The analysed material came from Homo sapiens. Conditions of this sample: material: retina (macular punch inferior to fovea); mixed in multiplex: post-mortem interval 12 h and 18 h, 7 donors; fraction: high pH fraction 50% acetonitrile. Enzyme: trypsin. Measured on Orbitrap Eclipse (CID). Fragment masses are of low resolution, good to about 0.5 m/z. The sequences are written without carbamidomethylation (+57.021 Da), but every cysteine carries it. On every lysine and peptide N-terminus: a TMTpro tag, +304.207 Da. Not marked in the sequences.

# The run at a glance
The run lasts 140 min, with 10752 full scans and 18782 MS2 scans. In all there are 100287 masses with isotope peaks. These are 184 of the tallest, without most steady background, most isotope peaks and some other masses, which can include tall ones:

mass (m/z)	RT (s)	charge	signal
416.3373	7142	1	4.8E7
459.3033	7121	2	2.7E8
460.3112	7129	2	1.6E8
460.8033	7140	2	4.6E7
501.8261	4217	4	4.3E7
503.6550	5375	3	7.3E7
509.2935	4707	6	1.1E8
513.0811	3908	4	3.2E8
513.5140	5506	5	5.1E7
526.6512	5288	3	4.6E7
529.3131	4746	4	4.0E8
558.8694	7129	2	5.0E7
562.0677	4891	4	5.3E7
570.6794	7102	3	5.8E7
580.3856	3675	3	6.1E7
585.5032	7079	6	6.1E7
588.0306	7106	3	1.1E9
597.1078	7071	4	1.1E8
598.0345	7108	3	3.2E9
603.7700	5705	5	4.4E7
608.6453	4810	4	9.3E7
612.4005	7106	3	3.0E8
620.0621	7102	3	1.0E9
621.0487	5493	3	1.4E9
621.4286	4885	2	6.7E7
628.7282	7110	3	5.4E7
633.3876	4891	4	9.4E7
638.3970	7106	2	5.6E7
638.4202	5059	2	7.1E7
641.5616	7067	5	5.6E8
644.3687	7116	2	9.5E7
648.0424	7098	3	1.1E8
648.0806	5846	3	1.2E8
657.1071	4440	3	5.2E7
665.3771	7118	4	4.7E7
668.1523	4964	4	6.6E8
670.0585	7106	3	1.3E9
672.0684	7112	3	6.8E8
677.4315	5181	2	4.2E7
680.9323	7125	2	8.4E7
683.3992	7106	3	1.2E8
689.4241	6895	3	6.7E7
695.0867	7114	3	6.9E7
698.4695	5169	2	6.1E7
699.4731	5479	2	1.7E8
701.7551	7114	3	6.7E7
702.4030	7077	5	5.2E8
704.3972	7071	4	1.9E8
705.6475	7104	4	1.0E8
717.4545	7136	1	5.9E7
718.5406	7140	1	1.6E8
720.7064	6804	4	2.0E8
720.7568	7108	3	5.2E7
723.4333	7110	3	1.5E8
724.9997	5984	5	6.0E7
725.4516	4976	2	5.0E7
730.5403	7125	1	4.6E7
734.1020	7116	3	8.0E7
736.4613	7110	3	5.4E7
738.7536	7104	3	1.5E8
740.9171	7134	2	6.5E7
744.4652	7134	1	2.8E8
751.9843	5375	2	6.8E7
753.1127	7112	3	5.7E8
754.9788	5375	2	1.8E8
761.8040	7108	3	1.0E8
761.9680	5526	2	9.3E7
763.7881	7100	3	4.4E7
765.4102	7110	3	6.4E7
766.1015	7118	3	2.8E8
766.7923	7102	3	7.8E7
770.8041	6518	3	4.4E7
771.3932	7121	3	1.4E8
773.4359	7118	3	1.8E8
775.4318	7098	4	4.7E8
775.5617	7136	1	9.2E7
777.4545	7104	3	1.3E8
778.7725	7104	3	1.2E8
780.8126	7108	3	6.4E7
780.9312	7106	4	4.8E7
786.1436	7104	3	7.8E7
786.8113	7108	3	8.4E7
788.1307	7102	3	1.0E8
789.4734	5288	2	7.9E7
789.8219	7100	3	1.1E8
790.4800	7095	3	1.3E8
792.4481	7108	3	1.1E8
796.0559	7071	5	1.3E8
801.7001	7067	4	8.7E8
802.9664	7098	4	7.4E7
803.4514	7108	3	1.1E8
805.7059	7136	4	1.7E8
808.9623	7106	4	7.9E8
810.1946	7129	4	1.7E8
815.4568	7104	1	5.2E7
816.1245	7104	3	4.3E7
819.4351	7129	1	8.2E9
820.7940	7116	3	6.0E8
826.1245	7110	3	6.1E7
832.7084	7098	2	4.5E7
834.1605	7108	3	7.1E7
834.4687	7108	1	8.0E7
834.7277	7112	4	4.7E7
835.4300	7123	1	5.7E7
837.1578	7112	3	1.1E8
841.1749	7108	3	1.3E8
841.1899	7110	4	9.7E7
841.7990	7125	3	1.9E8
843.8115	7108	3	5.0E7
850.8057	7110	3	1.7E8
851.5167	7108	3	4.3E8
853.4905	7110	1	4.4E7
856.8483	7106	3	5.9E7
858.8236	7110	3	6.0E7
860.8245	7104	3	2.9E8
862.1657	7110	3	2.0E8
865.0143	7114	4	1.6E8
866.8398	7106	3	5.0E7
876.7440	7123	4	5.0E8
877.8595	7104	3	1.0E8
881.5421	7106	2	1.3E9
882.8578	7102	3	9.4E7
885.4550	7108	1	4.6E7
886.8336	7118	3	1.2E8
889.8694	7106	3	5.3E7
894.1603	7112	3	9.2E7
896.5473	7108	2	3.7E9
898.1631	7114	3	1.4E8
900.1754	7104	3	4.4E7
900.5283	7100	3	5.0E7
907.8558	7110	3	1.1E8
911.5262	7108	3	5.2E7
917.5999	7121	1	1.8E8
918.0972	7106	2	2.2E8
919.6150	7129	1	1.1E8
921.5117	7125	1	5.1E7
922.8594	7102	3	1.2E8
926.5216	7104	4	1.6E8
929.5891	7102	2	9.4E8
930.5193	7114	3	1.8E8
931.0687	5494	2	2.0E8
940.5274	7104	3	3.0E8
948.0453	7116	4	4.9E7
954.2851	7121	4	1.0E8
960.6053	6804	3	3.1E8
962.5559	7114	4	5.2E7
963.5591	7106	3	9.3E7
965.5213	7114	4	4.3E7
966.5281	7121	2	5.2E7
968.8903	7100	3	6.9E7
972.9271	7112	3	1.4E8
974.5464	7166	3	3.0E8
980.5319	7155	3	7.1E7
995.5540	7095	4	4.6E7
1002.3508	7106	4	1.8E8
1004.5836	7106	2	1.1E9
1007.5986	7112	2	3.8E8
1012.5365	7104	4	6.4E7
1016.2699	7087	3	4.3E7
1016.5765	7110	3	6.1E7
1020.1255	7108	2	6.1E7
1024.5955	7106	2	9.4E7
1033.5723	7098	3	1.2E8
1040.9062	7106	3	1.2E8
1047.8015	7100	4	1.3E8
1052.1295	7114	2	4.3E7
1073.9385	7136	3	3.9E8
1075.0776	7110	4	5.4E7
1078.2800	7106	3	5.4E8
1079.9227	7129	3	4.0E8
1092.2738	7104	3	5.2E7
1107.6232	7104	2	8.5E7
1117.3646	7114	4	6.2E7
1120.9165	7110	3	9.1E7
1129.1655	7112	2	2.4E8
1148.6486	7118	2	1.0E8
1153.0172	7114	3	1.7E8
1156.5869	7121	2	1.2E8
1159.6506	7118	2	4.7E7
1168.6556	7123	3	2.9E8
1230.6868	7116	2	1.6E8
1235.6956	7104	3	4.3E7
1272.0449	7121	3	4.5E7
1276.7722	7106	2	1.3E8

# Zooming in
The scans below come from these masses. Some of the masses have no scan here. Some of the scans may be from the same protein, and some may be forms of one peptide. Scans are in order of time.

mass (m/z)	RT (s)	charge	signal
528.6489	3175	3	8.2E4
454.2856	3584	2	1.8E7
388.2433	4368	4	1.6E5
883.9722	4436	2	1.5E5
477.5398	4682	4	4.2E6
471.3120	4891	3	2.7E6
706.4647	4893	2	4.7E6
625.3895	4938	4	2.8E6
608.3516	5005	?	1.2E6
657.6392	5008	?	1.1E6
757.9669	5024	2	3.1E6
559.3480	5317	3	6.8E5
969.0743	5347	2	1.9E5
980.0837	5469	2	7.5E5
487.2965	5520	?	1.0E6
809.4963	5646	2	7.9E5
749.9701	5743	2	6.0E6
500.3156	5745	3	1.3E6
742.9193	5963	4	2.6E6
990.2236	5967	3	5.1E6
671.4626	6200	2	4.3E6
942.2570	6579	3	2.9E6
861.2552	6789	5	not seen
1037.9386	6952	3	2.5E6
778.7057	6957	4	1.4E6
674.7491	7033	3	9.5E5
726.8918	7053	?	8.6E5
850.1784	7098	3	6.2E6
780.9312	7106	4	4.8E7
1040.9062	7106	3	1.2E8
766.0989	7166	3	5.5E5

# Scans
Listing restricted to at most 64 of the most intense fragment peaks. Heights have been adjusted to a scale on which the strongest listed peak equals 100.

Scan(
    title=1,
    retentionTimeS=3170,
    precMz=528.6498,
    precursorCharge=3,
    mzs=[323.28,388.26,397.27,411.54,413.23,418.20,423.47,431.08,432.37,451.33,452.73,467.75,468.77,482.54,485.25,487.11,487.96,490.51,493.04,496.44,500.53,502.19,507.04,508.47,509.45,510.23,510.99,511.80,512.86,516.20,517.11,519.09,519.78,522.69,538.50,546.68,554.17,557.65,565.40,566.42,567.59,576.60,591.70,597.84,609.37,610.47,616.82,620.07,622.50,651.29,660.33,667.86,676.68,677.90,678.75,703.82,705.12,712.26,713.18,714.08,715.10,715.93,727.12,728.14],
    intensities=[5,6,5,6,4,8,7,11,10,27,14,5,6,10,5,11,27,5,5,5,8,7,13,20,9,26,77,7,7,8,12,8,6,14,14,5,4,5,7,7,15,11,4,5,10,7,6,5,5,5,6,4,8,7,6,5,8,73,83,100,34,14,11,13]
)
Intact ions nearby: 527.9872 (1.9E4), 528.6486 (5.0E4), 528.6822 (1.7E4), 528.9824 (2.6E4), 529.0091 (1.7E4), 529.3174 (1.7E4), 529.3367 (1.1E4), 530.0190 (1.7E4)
Marked peaks: none made
Peptide call: no reliable match

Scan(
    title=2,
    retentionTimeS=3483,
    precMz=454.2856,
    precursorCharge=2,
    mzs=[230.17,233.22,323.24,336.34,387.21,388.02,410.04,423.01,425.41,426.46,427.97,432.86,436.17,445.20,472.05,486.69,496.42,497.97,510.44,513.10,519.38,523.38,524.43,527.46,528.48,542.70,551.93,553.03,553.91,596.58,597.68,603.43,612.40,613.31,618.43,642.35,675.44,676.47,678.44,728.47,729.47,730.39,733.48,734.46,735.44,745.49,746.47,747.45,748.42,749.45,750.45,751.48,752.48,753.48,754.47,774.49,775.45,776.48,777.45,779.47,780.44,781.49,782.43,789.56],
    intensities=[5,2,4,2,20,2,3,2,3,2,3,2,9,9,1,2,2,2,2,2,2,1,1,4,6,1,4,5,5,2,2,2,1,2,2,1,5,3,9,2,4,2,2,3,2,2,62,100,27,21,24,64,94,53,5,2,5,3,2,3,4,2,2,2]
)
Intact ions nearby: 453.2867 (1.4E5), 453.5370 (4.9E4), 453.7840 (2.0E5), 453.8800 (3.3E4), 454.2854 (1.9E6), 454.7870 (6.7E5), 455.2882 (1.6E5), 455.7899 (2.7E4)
Marked peaks: none made
Peptide call: unknown

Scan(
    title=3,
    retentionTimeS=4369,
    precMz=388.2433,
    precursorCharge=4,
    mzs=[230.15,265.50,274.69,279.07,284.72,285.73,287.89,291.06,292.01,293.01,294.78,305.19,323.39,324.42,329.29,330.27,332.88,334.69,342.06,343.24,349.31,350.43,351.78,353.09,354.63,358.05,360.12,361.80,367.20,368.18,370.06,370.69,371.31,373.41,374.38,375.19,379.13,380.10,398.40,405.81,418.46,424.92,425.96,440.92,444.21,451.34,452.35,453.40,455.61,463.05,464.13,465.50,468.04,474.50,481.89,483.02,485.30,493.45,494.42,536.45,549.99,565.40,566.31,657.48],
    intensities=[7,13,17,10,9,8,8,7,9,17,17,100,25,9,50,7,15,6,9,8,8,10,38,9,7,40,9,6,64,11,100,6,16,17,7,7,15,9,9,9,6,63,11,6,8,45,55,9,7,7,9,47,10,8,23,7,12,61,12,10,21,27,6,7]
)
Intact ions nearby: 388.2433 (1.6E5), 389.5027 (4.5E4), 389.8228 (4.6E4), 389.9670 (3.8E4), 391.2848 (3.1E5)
Marked peaks: 451.34 is y1 +K | 424.92 is y4(2+) +FLH | 493.45 is y5(2+) +H | 329.29 is y5(3+) | 549.99 is y6(2+) +I | 452.35 is b1 +F | 565.40 is b2 +I | 481.89 is b5(2+) +HFL | 367.20 is y6(3+) or b6(3+) | 453.40 is b1 M+1 | 566.31 is b2 M+1
Peptide call: FIHFLHK
Estimated confidence: 98%
Protein: F-box only protein 50 (NCCRP1, Q6ZVX7)

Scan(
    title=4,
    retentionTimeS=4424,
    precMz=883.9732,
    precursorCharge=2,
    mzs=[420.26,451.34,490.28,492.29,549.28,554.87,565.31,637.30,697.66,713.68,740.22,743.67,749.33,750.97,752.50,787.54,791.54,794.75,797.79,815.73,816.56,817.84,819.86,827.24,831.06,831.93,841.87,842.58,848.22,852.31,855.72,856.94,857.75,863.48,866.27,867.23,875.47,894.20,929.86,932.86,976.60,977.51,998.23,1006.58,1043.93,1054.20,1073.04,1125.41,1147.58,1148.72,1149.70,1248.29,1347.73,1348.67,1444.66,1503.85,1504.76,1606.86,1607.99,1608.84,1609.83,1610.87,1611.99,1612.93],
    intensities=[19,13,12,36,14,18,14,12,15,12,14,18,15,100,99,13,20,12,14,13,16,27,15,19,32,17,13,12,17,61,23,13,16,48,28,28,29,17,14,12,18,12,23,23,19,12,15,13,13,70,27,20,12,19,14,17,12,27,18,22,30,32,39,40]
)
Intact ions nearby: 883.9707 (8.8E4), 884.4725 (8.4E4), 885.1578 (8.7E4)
Marked peaks: 791.54 is y6 | 1347.73 is y11 | 420.26 is b1 +D | 549.28 is b2 +E | 749.33 is b4 +SL | 863.48 is b5 +N | 976.60 is b6 +I | 1348.67 is b9-NH3 | 977.51 is b6 M+1
Peptide call: DESLNIFQNLNR
Estimated confidence: 90%
Protein: Rod cGMP-specific 3',5'-cyclic phosphodiesterase subunit alpha (PDE6A, P16499)

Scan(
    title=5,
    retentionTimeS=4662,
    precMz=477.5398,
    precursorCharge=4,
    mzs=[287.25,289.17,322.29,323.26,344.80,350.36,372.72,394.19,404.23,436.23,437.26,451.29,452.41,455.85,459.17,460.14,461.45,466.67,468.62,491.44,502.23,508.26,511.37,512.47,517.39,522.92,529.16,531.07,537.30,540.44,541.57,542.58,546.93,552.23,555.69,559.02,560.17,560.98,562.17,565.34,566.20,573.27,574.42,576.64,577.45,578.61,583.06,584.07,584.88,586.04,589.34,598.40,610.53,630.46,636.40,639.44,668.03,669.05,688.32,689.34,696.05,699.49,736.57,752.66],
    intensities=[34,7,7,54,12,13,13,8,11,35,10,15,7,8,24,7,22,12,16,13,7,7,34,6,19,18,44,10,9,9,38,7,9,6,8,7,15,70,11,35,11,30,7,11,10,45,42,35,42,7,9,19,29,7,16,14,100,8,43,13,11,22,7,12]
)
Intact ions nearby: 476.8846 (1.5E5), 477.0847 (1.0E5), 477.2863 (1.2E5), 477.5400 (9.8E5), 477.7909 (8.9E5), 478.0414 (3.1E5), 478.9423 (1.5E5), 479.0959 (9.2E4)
Marked peaks: 529.16 is y4 | 394.19 is y6(2+) +EE | 610.53 is y7(2+) +K | 752.66 is y11(2+) | 404.23 is b1 +V | 589.34 is b4 +AGG | 560.98 is b6(2+) +VK | 578.61 is b11(3+) | 688.32 is y9(2+) or b5
Peptide call: VAGGVKEETRPR
Estimated confidence: 30%
Protein: Testis-specific Y-encoded-like protein 4 (TSPYL4, Q9UJ04), if the peptide is right

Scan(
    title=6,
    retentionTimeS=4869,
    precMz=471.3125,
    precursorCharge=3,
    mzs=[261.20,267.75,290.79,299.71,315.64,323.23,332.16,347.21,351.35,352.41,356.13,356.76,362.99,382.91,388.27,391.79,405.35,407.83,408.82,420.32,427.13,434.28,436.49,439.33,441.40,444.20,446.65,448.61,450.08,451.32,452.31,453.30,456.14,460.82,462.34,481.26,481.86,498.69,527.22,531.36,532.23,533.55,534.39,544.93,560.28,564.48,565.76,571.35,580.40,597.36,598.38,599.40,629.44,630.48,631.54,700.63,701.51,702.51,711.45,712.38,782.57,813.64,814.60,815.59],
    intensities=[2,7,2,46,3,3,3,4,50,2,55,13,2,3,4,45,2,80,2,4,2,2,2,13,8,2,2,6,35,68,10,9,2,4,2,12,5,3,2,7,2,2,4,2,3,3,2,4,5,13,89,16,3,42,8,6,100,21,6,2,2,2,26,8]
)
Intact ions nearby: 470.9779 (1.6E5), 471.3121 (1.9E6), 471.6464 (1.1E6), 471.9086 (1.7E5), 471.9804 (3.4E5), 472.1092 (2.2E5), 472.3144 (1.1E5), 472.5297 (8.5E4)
Marked peaks: 451.32 is y1 +K | 598.38 is y2 +M[+15.9949] | 299.71 is y2(2+) | 711.45 is y3 +L | 391.79 is y4(2+) +A | 441.40 is y5(2+) +V | 531.36 is b2 +LI | 630.48 is b3 +V | 701.51 is b4 +A | 351.35 is b4(2+) | 814.60 is b5 +L | 407.83 is b5(2+) | 481.26 is b6(2+) +M[+15.9949] | 580.40 is y2-H2O | 452.31 is y1 M+1 | 532.23 is b2 M+1 | 599.40 is y2 M+1 | 631.54 is b3 M+1 | 702.51 is b4 M+1 | 712.38 is y3 M+1 | 815.59 is b5 M+1
Peptide call: LIVALM[+15.9949]K
Estimated confidence: 99%
Protein: Annexin A5 (ANXA5, P08758) (or a close relative)

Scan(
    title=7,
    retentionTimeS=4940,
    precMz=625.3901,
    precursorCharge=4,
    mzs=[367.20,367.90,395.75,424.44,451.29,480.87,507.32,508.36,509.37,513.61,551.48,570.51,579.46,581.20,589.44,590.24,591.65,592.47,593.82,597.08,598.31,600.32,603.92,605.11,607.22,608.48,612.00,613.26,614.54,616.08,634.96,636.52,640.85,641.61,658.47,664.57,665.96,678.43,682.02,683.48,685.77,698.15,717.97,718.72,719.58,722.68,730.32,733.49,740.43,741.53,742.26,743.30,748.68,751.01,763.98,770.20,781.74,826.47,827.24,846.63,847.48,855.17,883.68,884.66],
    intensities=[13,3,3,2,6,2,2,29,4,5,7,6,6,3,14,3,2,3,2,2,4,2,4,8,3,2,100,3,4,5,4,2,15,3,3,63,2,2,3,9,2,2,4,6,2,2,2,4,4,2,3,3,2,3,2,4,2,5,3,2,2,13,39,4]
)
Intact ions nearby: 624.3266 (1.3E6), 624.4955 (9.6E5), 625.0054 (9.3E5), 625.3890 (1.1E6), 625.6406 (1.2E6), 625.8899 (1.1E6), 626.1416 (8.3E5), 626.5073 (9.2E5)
Marked peaks: 451.29 is y1 +K | 508.36 is y2 +G | 579.46 is y3 +A | 636.52 is y4 +G | 733.49 is y5 +P | 367.20 is y5(2+) | 683.48 is y15(3+) | 855.17 is b10(2+) | 883.68 is b11(2+) +G | 509.37 is y2 M+1
Peptide call: M[+15.9949]KPLVVFVLGGPGAGK
Estimated confidence: 99%
Protein: UMP-CMP kinase (CMPK1, P30085)

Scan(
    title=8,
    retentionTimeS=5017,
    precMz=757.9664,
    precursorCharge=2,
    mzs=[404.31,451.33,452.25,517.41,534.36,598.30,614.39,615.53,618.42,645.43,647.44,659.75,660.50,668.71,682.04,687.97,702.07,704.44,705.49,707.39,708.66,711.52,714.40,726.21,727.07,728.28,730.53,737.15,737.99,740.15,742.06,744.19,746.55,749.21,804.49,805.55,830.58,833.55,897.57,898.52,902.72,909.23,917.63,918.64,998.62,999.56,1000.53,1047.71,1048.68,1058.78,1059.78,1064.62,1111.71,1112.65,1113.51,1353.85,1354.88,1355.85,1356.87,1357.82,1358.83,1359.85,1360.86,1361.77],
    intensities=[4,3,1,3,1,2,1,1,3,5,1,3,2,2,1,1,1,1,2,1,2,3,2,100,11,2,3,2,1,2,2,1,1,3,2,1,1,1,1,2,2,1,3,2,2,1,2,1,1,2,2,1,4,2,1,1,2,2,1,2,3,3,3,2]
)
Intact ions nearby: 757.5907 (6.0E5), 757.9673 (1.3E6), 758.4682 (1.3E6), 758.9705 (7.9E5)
Marked peaks: 451.33 is y1 +K | 711.52 is y3 +LM[+15.9949] | 998.62 is y5 +TW | 1111.71 is y6 +L | 404.31 is b1 +V | 517.41 is b2 +L | 618.42 is b3 +T | 917.63 is b5 +WL | 749.21 is p-H2O(2+) | 452.25 is y1 M+1 | 918.64 is b5 M+1 | 999.56 is y5 M+1 | 1112.65 is y6 M+1
Peptide call: VLTWLM[+15.9949]K
Estimated confidence: 90%
Protein: Cyclic nucleotide-gated channel beta-1 (CNGB1, Q14028)

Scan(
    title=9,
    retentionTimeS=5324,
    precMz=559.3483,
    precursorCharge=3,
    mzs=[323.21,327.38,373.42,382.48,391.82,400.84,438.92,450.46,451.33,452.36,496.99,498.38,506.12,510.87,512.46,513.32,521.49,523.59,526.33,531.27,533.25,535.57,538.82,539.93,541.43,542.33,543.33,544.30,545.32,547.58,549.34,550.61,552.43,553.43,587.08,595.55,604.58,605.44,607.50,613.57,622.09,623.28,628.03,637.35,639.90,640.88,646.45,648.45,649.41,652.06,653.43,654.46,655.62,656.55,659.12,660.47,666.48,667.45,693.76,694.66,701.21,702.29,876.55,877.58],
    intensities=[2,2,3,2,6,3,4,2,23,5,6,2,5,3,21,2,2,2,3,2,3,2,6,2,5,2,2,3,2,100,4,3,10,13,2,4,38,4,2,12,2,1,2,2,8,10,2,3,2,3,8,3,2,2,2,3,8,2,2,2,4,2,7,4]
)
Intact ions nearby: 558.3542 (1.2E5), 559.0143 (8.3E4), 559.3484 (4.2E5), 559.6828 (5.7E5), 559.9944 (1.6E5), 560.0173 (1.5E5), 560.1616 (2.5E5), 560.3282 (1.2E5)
Marked peaks: 451.33 is y1 +K | 552.43 is y2 +T | 653.43 is y3 +T | 400.84 is y4(2+) +F | 666.48 is b3 +FLT | 876.55 is b5 +PL | 512.46 is b6(2+) +F | 613.57 is b8(2+) +TT | 547.58 is y7-H2O(2+) | 648.45 is b3-H2O | 604.58 is b8-H2O(2+) | 553.43 is p-H2O(3+) | 654.46 is y3 M+1 | 667.45 is b3 M+1 | 877.58 is b5 M+1
Peptide call: FLTPLFTTK
Estimated confidence: 99%
Protein: Ammonium transporter Rh type A (RHAG, Q02094)

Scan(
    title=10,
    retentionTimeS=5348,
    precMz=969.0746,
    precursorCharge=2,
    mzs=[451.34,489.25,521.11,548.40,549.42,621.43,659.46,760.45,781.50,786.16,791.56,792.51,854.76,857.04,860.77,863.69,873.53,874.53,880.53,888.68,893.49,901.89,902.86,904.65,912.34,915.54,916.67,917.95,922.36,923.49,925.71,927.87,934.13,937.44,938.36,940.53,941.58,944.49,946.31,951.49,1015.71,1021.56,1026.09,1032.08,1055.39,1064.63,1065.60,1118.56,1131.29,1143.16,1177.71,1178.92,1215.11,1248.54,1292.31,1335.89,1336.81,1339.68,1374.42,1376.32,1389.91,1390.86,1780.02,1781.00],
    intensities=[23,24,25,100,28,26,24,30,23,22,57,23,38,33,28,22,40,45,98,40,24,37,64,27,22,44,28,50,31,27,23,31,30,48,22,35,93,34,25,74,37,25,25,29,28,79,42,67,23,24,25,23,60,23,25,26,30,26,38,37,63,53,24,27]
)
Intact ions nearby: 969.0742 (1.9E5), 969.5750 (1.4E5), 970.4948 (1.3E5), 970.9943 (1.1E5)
Marked peaks: 451.34 is y1 +K | 548.40 is y2 +P | 791.56 is y4 +NE | 1064.63 is y7 +AAM | 1177.71 is y8 +I | 1335.89 is y10 +SA | 781.50 is y12(2+) +IL | 489.25 is b2 +AI | 760.45 is b5 +LSA | 873.53 is b6 +I | 1015.71 is b8 +AA | 1389.91 is b11 +MNE | 659.46 is y3-H2O or y10-H2O(2+) | 549.42 is y2 M+1 | 792.51 is y4 M+1 | 1065.60 is y7 M+1 | 1390.86 is b11 M+1
Peptide call: AILSAIAAMNEPK
Estimated confidence: 99%
Protein: Heterochromatin protein 1-binding protein 3 (HP1BP3, Q5SSJ5)

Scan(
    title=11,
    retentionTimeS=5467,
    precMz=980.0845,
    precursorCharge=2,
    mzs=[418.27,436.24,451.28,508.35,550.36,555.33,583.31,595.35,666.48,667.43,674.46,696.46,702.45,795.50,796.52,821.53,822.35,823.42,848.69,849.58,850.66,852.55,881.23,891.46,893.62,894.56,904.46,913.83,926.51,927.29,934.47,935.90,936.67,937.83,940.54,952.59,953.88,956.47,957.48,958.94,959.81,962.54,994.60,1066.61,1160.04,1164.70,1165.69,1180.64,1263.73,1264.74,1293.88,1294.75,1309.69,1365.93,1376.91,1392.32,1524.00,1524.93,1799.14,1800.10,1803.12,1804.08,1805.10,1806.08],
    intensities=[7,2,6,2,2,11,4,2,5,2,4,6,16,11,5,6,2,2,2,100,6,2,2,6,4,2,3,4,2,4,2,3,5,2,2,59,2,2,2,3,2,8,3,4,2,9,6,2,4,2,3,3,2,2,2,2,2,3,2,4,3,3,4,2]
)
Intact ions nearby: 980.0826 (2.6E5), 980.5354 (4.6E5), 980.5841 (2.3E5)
Marked peaks: 451.28 is y1 +K | 508.35 is y2 +G | 595.35 is y3 +S | 666.48 is y4 +A | 893.62 is y7 +GGI | 994.60 is y8 +T | 1164.70 is y10 +GL | 1263.73 is y11 +V | 1524.00 is y13 +FL | 436.24 is b1 +M | 583.31 is b2 +F | 696.46 is b3 +L | 795.50 is b4 +V | 852.55 is b5 +G | 1066.61 is b7 +LT | 1180.64 is b9 +GG | 1293.88 is b10 +I | 555.33 is a2 | 667.43 is y4 M+1 | 796.52 is b4 M+1 | 894.56 is y7 M+1 | 1165.69 is y10 M+1 | 1264.74 is y11 M+1 | 1294.75 is b10 M+1 | 1524.93 is y13 M+1
Peptide call: MFLVGLTGGIASGK
Estimated confidence: 99%
Protein: Dephospho-CoA kinase domain-containing protein (DCAKD, Q8WVC6)

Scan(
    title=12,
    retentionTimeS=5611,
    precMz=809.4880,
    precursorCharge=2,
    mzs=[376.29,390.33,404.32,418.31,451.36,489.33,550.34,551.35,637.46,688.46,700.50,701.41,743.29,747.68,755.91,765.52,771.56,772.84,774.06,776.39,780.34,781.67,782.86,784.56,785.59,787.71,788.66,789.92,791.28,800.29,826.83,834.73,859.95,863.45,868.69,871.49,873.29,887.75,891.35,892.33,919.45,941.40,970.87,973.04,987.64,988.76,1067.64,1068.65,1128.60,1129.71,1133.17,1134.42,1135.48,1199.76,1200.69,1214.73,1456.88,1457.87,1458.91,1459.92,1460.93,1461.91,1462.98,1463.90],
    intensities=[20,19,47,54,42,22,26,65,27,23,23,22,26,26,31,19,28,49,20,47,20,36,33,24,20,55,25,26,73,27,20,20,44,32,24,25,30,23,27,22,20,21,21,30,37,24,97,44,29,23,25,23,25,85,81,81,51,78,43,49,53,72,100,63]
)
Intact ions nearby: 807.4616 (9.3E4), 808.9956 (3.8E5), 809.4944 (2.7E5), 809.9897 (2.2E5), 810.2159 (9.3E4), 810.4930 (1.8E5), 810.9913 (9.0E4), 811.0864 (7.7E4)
Marked peaks: 451.36 is y1 +K | 550.34 is y2 +V | 637.46 is y3 +S | 784.56 is y4 +F | 1067.64 is y6 +PW | 1214.73 is y7 +F | 404.32 is b1 +V | 551.35 is b2 +F | 376.29 is a1
Peptide call: VFPWFSVK
Estimated confidence: 99%
Protein: Histone-lysine N-methyltransferase 2A (KMT2A, Q03164)

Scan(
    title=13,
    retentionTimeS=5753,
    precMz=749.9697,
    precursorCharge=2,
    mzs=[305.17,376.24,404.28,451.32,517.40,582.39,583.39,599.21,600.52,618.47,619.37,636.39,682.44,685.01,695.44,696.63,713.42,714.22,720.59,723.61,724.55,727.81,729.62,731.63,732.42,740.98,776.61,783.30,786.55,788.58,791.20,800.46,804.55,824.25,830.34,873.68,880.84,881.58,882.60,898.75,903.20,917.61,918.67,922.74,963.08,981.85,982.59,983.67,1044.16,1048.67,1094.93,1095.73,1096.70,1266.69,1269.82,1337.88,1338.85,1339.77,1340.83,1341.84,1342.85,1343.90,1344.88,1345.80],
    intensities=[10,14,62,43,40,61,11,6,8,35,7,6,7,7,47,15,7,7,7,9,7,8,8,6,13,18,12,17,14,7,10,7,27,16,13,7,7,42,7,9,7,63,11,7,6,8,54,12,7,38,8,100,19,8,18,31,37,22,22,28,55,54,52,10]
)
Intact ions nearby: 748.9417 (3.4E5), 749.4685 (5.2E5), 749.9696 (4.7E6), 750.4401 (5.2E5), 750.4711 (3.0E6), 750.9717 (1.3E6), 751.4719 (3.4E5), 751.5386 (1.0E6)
Against scan 8, the neutral mass is about 15.99 Da lighter. Recurring here: that scan's b1, b2, b3, b5 and y1. Shifted by that mass: scan 8's y3 to 695.44, y5 to 982.59, y6 to 1095.73.
Marked peaks: 451.32 is y1 +K | 582.39 is y2 +M | 695.44 is y3 +L | 881.58 is y4 +W | 982.59 is y5 +T | 1095.73 is y6 +L | 404.28 is b1 +V | 517.40 is b2 +L | 618.47 is b3 +T | 804.55 is b4 +W | 917.61 is b5 +L | 1048.67 is b6 +M | 600.52 is b3-H2O | 786.55 is b4-H2O | 376.24 is a1 | 740.98 is p-H2O(2+) | 583.39 is y2 M+1 | 619.37 is b3 M+1 | 696.63 is y3 M+1 | 882.60 is y4 M+1 | 918.67 is b5 M+1 | 983.67 is y5 M+1 | 1096.70 is y6 M+1
Peptide call: VLTWLMK
Estimated confidence: 99%
Protein: Cyclic nucleotide-gated channel beta-1 (CNGB1, Q14028)

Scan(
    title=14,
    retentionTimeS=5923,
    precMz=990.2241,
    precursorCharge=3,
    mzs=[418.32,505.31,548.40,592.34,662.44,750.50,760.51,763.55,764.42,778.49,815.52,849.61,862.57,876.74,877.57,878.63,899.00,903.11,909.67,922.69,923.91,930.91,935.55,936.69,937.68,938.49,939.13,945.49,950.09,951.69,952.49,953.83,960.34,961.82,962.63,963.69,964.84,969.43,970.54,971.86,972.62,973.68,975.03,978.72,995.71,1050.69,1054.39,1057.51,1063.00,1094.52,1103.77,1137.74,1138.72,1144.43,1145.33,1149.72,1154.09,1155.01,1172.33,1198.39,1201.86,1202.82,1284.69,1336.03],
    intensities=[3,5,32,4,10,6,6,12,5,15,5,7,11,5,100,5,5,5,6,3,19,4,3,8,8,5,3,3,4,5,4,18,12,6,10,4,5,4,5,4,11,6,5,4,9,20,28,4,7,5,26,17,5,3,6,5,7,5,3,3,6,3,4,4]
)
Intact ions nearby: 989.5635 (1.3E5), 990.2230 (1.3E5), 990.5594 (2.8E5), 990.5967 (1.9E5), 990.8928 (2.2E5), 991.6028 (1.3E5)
Marked peaks: 548.40 is y2 +PK | 662.44 is y3 +N | 763.55 is y4 +T | 862.57 is y5 +V | 1050.69 is b7 | 1137.74 is b8 +S | 1054.39 is b17(2+) | 1103.77 is b18(2+) +V | 995.71 is b16-H2O(2+) | 960.34 is y15(2+) or b15-H2O(2+) | 764.42 is y4 M+1 | 1138.72 is b8 M+1
Peptide call: YTIAALLSPYSYSTTAVVTNPK
Estimated confidence: 90%
Protein: Transthyretin (TTR, P02766)

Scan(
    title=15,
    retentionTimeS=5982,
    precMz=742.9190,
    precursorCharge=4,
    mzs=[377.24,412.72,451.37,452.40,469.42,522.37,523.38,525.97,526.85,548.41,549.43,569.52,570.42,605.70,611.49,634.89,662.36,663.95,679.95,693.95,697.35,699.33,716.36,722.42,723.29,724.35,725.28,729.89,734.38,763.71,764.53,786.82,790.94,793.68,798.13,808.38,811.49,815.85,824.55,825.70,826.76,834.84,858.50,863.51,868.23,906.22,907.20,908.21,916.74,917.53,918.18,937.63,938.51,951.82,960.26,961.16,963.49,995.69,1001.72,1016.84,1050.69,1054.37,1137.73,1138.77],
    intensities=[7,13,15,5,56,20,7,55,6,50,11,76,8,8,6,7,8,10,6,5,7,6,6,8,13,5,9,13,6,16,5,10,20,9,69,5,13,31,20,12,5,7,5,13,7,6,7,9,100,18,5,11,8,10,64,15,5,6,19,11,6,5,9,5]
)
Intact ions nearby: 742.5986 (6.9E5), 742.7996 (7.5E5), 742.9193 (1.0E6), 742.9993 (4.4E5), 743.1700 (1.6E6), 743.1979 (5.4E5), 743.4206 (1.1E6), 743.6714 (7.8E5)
Same neutral mass as scan 14, in a different charge state. Shared peaks include scan 14's b7, b8 and y2.
Marked peaks: 451.37 is y1 +K | 548.41 is y2 +P | 786.82 is y12(2+) | 916.74 is y14(2+) +PY | 960.26 is y15(2+) +S | 1016.84 is y16(2+) +L | 824.55 is b5 | 937.63 is b6 +L | 469.42 is b6(2+) | 1050.69 is b7 +L | 525.97 is b7(2+) | 1137.73 is b8 +S | 569.52 is b2 or b8(2+) | 452.40 is y1 M+1 | 549.43 is y2 M+1 | 825.70 is b5 M+1 | 938.51 is b6 M+1 | 1138.77 is b8 M+1
Peptide call: YTIAALLSPYSYSTTAVVTNPK
Estimated confidence: 99%
Protein: Transthyretin (TTR, P02766)

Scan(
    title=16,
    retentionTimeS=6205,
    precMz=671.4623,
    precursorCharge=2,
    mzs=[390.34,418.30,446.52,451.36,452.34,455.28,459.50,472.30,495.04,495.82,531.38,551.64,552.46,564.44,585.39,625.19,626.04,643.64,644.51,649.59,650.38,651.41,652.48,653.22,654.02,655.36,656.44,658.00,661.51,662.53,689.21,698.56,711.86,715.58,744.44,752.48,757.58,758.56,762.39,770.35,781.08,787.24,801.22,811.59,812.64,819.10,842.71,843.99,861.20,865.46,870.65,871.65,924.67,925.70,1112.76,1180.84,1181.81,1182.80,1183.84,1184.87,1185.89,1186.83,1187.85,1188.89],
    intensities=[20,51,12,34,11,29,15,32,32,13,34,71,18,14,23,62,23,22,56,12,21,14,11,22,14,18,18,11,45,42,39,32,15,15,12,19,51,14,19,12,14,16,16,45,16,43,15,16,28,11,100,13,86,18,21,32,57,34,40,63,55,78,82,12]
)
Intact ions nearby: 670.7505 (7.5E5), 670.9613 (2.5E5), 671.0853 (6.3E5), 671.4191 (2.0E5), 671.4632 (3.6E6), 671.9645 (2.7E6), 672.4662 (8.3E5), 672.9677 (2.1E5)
Marked peaks: 472.30 is y4 | 585.39 is y5 +L | 698.56 is y6 +L | 811.59 is y7 +L | 924.67 is y8 +L | 418.30 is b1 +L | 531.38 is b2 +L | 644.51 is b3 +L | 757.58 is b4 +L | 870.65 is b5 +L | 455.28 is y4-NH3 | 390.34 is a1 | 842.71 is a5 | 758.56 is b4 M+1 | 812.64 is y7 M+1 | 871.65 is b5 M+1 | 925.70 is y8 M+1
Peptide call: LLLLLPSLR
Estimated confidence: 99%
Protein: Photoreceptor-specific nuclear receptor (NR2E3, Q9Y5X4)

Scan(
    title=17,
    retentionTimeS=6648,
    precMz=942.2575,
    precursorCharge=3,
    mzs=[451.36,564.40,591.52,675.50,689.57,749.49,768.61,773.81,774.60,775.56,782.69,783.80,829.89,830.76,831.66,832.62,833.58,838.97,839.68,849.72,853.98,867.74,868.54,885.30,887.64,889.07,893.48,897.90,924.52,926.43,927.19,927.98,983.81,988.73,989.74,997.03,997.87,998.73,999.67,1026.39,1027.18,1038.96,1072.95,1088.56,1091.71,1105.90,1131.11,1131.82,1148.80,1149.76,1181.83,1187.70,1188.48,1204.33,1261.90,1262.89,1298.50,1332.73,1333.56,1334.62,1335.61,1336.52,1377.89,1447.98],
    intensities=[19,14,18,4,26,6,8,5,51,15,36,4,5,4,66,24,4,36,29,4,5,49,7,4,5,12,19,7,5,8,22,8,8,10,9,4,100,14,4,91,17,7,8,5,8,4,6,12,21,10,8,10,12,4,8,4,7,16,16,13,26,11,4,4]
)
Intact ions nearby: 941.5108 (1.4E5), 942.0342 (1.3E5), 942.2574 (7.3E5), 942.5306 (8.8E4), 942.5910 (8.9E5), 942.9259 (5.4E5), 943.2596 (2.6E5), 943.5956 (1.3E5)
Marked peaks: 451.36 is y1 +K | 564.40 is y2 +I | 774.60 is y4 +PI | 831.66 is y5 +G | 1091.71 is y7 +FL | 1148.80 is y8 +G | 1261.90 is y9 +L | 1447.98 is y10 +W | 1038.96 is y13(2+) +KPV | 749.49 is b4 | 1181.83 is b5 +K | 591.52 is b5(2+) | 1377.89 is b7 +PV | 689.57 is b7(2+) | 782.69 is b8(2+) +W | 838.97 is b9(2+) +L | 867.74 is b10(2+) +G | 997.87 is b12(2+) +FL | 1026.39 is b13(2+) +G | 1187.70 is b16(2+) +PII | 988.73 is b12-H2O(2+) | 775.56 is y4 M+1 | 832.62 is y5 M+1 | 1149.76 is y8 M+1 | 1262.89 is y9 M+1
Peptide call: TTIEKPVWLGFLGPIIK
Estimated confidence: 99%
Protein: Ceruloplasmin (CP, P00450)

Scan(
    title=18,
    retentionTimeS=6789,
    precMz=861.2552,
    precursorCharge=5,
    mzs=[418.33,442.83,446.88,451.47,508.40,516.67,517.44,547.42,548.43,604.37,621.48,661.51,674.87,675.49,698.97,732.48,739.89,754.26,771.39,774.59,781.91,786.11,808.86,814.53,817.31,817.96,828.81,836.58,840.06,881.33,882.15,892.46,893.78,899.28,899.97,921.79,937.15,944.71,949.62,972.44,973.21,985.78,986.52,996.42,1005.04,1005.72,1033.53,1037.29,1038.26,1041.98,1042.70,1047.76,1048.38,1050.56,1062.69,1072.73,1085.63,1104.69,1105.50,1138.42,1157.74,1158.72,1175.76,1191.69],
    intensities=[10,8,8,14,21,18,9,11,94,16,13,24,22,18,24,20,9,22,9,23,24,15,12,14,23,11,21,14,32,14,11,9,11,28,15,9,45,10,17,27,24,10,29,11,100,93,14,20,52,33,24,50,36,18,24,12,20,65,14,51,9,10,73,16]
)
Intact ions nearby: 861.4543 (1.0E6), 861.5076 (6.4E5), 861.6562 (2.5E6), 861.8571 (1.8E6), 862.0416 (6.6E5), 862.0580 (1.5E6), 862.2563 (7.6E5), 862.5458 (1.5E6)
Marked peaks: none made
Peptide call: none found

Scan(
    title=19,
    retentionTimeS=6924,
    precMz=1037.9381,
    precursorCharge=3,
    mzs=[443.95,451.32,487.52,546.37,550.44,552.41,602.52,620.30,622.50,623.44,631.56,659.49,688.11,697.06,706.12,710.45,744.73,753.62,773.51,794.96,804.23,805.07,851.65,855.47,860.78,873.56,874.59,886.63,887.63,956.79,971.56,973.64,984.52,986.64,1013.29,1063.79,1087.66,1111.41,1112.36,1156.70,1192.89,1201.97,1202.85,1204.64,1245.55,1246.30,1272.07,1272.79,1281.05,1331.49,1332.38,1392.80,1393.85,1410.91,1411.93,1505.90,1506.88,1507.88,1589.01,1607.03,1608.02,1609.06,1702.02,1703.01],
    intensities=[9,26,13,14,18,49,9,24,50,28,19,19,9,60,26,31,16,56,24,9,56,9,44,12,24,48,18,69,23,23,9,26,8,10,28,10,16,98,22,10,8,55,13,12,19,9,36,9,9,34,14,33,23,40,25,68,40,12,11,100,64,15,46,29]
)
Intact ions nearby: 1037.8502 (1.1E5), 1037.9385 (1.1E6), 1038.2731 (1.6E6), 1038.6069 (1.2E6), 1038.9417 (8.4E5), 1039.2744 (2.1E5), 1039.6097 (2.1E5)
Marked peaks: 451.32 is y1 +K | 552.41 is y2 +T | 623.44 is y3 +A | 710.45 is y4 +S | 873.56 is y5 +Y | 986.64 is y6 +I | 1087.66 is y7 +T | 1410.91 is y10 +PLL | 706.12 is y10(2+) | 1607.03 is y12 +PV | 804.23 is y12(2+) | 860.78 is y13(2+) +L | 546.37 is b3 +GAI | 659.49 is b4 +L | 773.51 is b5 +N | 886.63 is b6 +I | 443.95 is b6(2+) | 973.64 is b7 +S | 487.52 is b7(2+) | 1204.64 is b10 +SGS | 1392.80 is b12 +GM | 697.06 is b12(2+) | 1505.90 is b13 +L | 753.62 is b13(2+) | 1702.02 is b15 +PV | 851.65 is b15(2+) | 956.79 is b17(2+) +PL | 1013.29 is b18(2+) +L | 1063.79 is b19(2+) +T | 1201.97 is b21(2+) +IY | 1245.55 is b22(2+) +S | 1281.05 is b23(2+) +A | 1331.49 is b24(2+) +T | 855.47 is y5-H2O | 1589.01 is y12-H2O | 688.11 is b12-H2O(2+) | 1111.41 is b20-H2O(2+) | 1192.89 is b21-H2O(2+) | 631.56 is b11(2+) or a4 | 874.59 is y5 M+1 | 887.63 is b6 M+1 | 1411.93 is y10 M+1 | 1506.88 is b13 M+1 | 1608.02 is y12 M+1 | 1703.01 is b15 M+1
Peptide call: GAILNISSGSGMLPVPLLTIYSATK
Estimated confidence: 99%
Protein: Very-long-chain 3-oxoacyl-CoA reductase (HSD17B12, Q53GQ0)

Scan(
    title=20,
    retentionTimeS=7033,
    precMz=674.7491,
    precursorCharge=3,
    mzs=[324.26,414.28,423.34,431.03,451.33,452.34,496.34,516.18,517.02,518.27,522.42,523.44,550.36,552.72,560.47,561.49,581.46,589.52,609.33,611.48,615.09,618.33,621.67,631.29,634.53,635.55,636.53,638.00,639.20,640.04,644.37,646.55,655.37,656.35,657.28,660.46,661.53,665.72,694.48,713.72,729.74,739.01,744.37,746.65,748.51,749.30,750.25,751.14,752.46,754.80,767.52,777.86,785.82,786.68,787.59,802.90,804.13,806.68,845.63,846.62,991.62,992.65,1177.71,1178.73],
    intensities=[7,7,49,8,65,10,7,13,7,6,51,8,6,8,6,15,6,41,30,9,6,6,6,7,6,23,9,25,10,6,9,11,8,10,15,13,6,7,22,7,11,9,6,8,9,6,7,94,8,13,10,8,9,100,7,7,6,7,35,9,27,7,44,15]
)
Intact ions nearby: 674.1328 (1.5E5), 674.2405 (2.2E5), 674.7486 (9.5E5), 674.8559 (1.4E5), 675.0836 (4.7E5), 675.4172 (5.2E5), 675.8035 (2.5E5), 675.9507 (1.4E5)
Marked peaks: 451.33 is y1 +K | 522.42 is y2 +A | 635.55 is y3 +I | 748.51 is y4 +I | 845.63 is y5 +P | 423.34 is y5(2+) | 516.18 is y6(2+) +W | 746.65 is y10(2+) | 991.62 is b6 | 496.34 is b6(2+) | 1177.71 is b7 +W | 589.52 is b7(2+) | 638.00 is b8(2+) +P | 694.48 is b9(2+) +I | 751.14 is b10(2+) +I | 786.68 is b11(2+) +A | 452.34 is y1 M+1 | 523.44 is y2 M+1 | 636.53 is y3 M+1 | 846.62 is y5 M+1 | 992.65 is b6 M+1 | 1178.73 is b7 M+1
Peptide call: ILTDIMWPIIAK
Estimated confidence: 99%
Protein: Bifunctional coenzyme A synthase (COASY, Q13057)

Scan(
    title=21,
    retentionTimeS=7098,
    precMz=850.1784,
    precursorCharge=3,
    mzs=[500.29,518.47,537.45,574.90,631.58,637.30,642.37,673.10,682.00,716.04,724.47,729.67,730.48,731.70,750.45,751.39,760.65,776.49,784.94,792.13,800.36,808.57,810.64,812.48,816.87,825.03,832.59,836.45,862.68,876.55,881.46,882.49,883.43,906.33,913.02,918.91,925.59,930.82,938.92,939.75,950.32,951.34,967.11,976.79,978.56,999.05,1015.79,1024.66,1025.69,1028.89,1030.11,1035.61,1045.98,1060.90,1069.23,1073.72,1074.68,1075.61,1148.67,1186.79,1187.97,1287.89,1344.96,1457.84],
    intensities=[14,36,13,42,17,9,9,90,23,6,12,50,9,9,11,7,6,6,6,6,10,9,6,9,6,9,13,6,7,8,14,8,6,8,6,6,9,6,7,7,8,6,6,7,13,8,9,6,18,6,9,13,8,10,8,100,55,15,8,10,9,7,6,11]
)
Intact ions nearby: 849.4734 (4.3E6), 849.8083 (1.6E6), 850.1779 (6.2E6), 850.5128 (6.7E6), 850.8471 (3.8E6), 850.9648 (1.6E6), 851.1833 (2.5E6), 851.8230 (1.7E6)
Marked peaks: 500.29 is y4 | 637.30 is y5 +H | 750.45 is y6 +I | 1073.72 is y9 +PII | 537.45 is y9(2+) | 1186.79 is y10 +I | 1287.89 is y11 +T | 1030.11 is y19(2+) | 978.56 is b6 | 1035.61 is b7 +G | 1148.67 is b8 +L | 574.90 is b8(2+) | 631.58 is b9(2+) +L | 682.00 is b10(2+) +T | 776.49 is b4-H2O | 673.10 is b10-H2O(2+) | 729.67 is b11-H2O(2+) | 518.47 is b7(2+) or y14-H2O(3+) | 751.39 is y6 M+1 | 1074.68 is y9 M+1
Peptide call: WTTTALGLLTIPIIIHPIDR
Estimated confidence: 99%
Protein: Mitochondrial fission process protein 1 (MTFP1, Q9UDX5)

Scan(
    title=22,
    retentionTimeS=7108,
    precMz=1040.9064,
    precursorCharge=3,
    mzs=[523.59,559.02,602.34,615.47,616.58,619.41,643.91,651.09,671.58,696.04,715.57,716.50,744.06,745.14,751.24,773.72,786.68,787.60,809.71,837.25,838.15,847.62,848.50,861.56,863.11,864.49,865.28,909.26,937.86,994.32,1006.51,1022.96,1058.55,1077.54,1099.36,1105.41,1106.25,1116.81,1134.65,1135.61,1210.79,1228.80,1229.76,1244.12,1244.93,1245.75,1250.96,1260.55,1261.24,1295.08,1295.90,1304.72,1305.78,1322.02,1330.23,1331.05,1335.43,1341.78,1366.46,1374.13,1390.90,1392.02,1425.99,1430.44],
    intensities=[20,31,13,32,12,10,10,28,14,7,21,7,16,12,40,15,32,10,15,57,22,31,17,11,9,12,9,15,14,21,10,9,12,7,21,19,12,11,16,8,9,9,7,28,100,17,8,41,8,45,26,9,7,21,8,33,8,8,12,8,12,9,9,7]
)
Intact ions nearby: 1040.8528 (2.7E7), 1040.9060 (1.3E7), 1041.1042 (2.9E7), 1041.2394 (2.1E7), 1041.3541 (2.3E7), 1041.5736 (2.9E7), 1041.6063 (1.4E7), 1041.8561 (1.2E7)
Marked peaks: 602.34 is y5 | 715.57 is y6 +L | 1006.51 is y8 +YQ | 1077.54 is y9 +A | 1134.65 is y10 +G | 1304.72 is y12 +GL | 619.41 is b4 | 1228.80 is b11 | 1341.78 is b12 +L | 773.72 is b14(2+) +FG | 909.26 is b17(2+) +SLA | 994.32 is b19(2+) +GL | 1260.55 is b24(2+) | 1210.79 is b11-H2O | 1295.08 is b25-H2O(2+) | 1022.96 is b20(2+) or y20-H2O(2+) | 1135.61 is y10 M+1 | 1305.78 is y12 M+1
Peptide call: AGSVPSLAAGLLFGSLAGLGAYQLSQDPR
Estimated confidence: 90%
Protein: Transmembrane protein 14C (TMEM14C, Q9P0S9)

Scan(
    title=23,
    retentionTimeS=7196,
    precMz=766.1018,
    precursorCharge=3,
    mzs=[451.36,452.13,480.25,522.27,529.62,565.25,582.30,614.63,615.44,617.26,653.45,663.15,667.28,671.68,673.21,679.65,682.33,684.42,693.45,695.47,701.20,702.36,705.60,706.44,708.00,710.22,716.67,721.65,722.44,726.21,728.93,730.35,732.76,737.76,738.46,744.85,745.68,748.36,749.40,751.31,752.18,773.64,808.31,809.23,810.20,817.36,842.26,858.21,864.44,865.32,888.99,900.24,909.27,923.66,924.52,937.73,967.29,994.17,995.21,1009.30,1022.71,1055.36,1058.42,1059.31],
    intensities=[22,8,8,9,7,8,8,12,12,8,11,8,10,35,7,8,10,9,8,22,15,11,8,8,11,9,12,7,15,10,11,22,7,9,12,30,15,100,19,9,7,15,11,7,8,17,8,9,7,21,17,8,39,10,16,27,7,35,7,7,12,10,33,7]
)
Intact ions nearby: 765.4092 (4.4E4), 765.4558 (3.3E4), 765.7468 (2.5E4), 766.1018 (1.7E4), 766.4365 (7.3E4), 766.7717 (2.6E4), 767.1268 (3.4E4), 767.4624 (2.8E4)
Against scan 22, the neutral mass is about 824.41 Da lighter. The peaks in common include scan 22's b14(2+), b17(2+) and b19(2+). Shifted by that mass: scan 22's y12 to 480.25 (y5 here).
Marked peaks: 480.25 is y5 | 751.31 is y8 +SLA | 808.31 is y9 +G | 671.68 is b12(2+) | 744.85 is b13(2+) +F | 773.64 is b14(2+) +G | 909.27 is b17(2+) +SLA | 937.73 is b18(2+) +G | 994.17 is b19(2+) +L | 1022.71 is b20(2+) +G | 1058.42 is b21(2+) +A | 809.23 is y9 M+1
Peptide call: AGSVPSLAAGLLFGSLAGLGAY
Estimated confidence: 60%
Protein: Transmembrane protein 14C (TMEM14C, Q9P0S9), if the peptide is right

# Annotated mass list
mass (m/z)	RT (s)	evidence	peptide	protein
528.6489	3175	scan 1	not assigned	-
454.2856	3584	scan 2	not assigned	-
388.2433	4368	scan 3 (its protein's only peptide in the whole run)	FIHFLHK	NCCRP1 (rests on one peptide)
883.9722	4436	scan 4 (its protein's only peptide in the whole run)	DESLNIFQNLNR	PDE6A (rests on one peptide)
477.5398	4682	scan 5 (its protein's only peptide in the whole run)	VAGGVKEETRPR (only a guess)	TSPYL4, if the peptide is right (rests on one peptide)
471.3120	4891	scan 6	LIVALM[+15.9949]K	ANXA5 (or a close relative)
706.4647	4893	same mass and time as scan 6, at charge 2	LIVALM[+15.9949]K	ANXA5 (or a close relative)
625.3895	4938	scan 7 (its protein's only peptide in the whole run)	M[+15.9949]KPLVVFVLGGPGAGK	CMPK1 (rests on one peptide)
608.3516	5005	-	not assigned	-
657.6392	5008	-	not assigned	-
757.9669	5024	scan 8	VLTWLM[+15.9949]K	CNGB1
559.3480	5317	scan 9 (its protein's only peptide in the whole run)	FLTPLFTTK	RHAG (rests on one peptide)
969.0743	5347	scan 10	AILSAIAAMNEPK	HP1BP3
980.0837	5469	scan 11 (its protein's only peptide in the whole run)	MFLVGLTGGIASGK	DCAKD (rests on one peptide)
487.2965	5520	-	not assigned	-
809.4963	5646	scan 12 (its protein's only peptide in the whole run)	VFPWFSVK	KMT2A (rests on one peptide)
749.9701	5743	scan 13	VLTWLMK	CNGB1
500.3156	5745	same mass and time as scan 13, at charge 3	VLTWLMK	CNGB1
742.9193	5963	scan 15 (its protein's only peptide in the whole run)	YTIAALLSPYSYSTTAVVTNPK	TTR (rests on one peptide)
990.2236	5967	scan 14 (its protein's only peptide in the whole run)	YTIAALLSPYSYSTTAVVTNPK	TTR (rests on one peptide)
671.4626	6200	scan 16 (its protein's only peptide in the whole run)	LLLLLPSLR	NR2E3 (rests on one peptide)
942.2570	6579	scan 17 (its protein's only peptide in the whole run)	TTIEKPVWLGFLGPIIK	CP (rests on one peptide)
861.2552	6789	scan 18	not assigned	-
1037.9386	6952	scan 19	GAILNISSGSGMLPVPLLTIYSATK	HSD17B12
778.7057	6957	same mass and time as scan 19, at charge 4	GAILNISSGSGMLPVPLLTIYSATK	HSD17B12
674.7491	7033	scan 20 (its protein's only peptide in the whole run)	ILTDIMWPIIAK	COASY (rests on one peptide)
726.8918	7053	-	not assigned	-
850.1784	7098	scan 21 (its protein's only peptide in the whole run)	WTTTALGLLTIPIIIHPIDR	MTFP1 (rests on one peptide)
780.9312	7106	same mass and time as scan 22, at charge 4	AGSVPSLAAGLLFGSLAGLGAYQLSQDPR	TMEM14C
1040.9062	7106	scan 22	AGSVPSLAAGLLFGSLAGLGAYQLSQDPR	TMEM14C
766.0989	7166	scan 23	AGSVPSLAAGLLFGSLAGLGAY (uncertain)	TMEM14C, if the peptide is right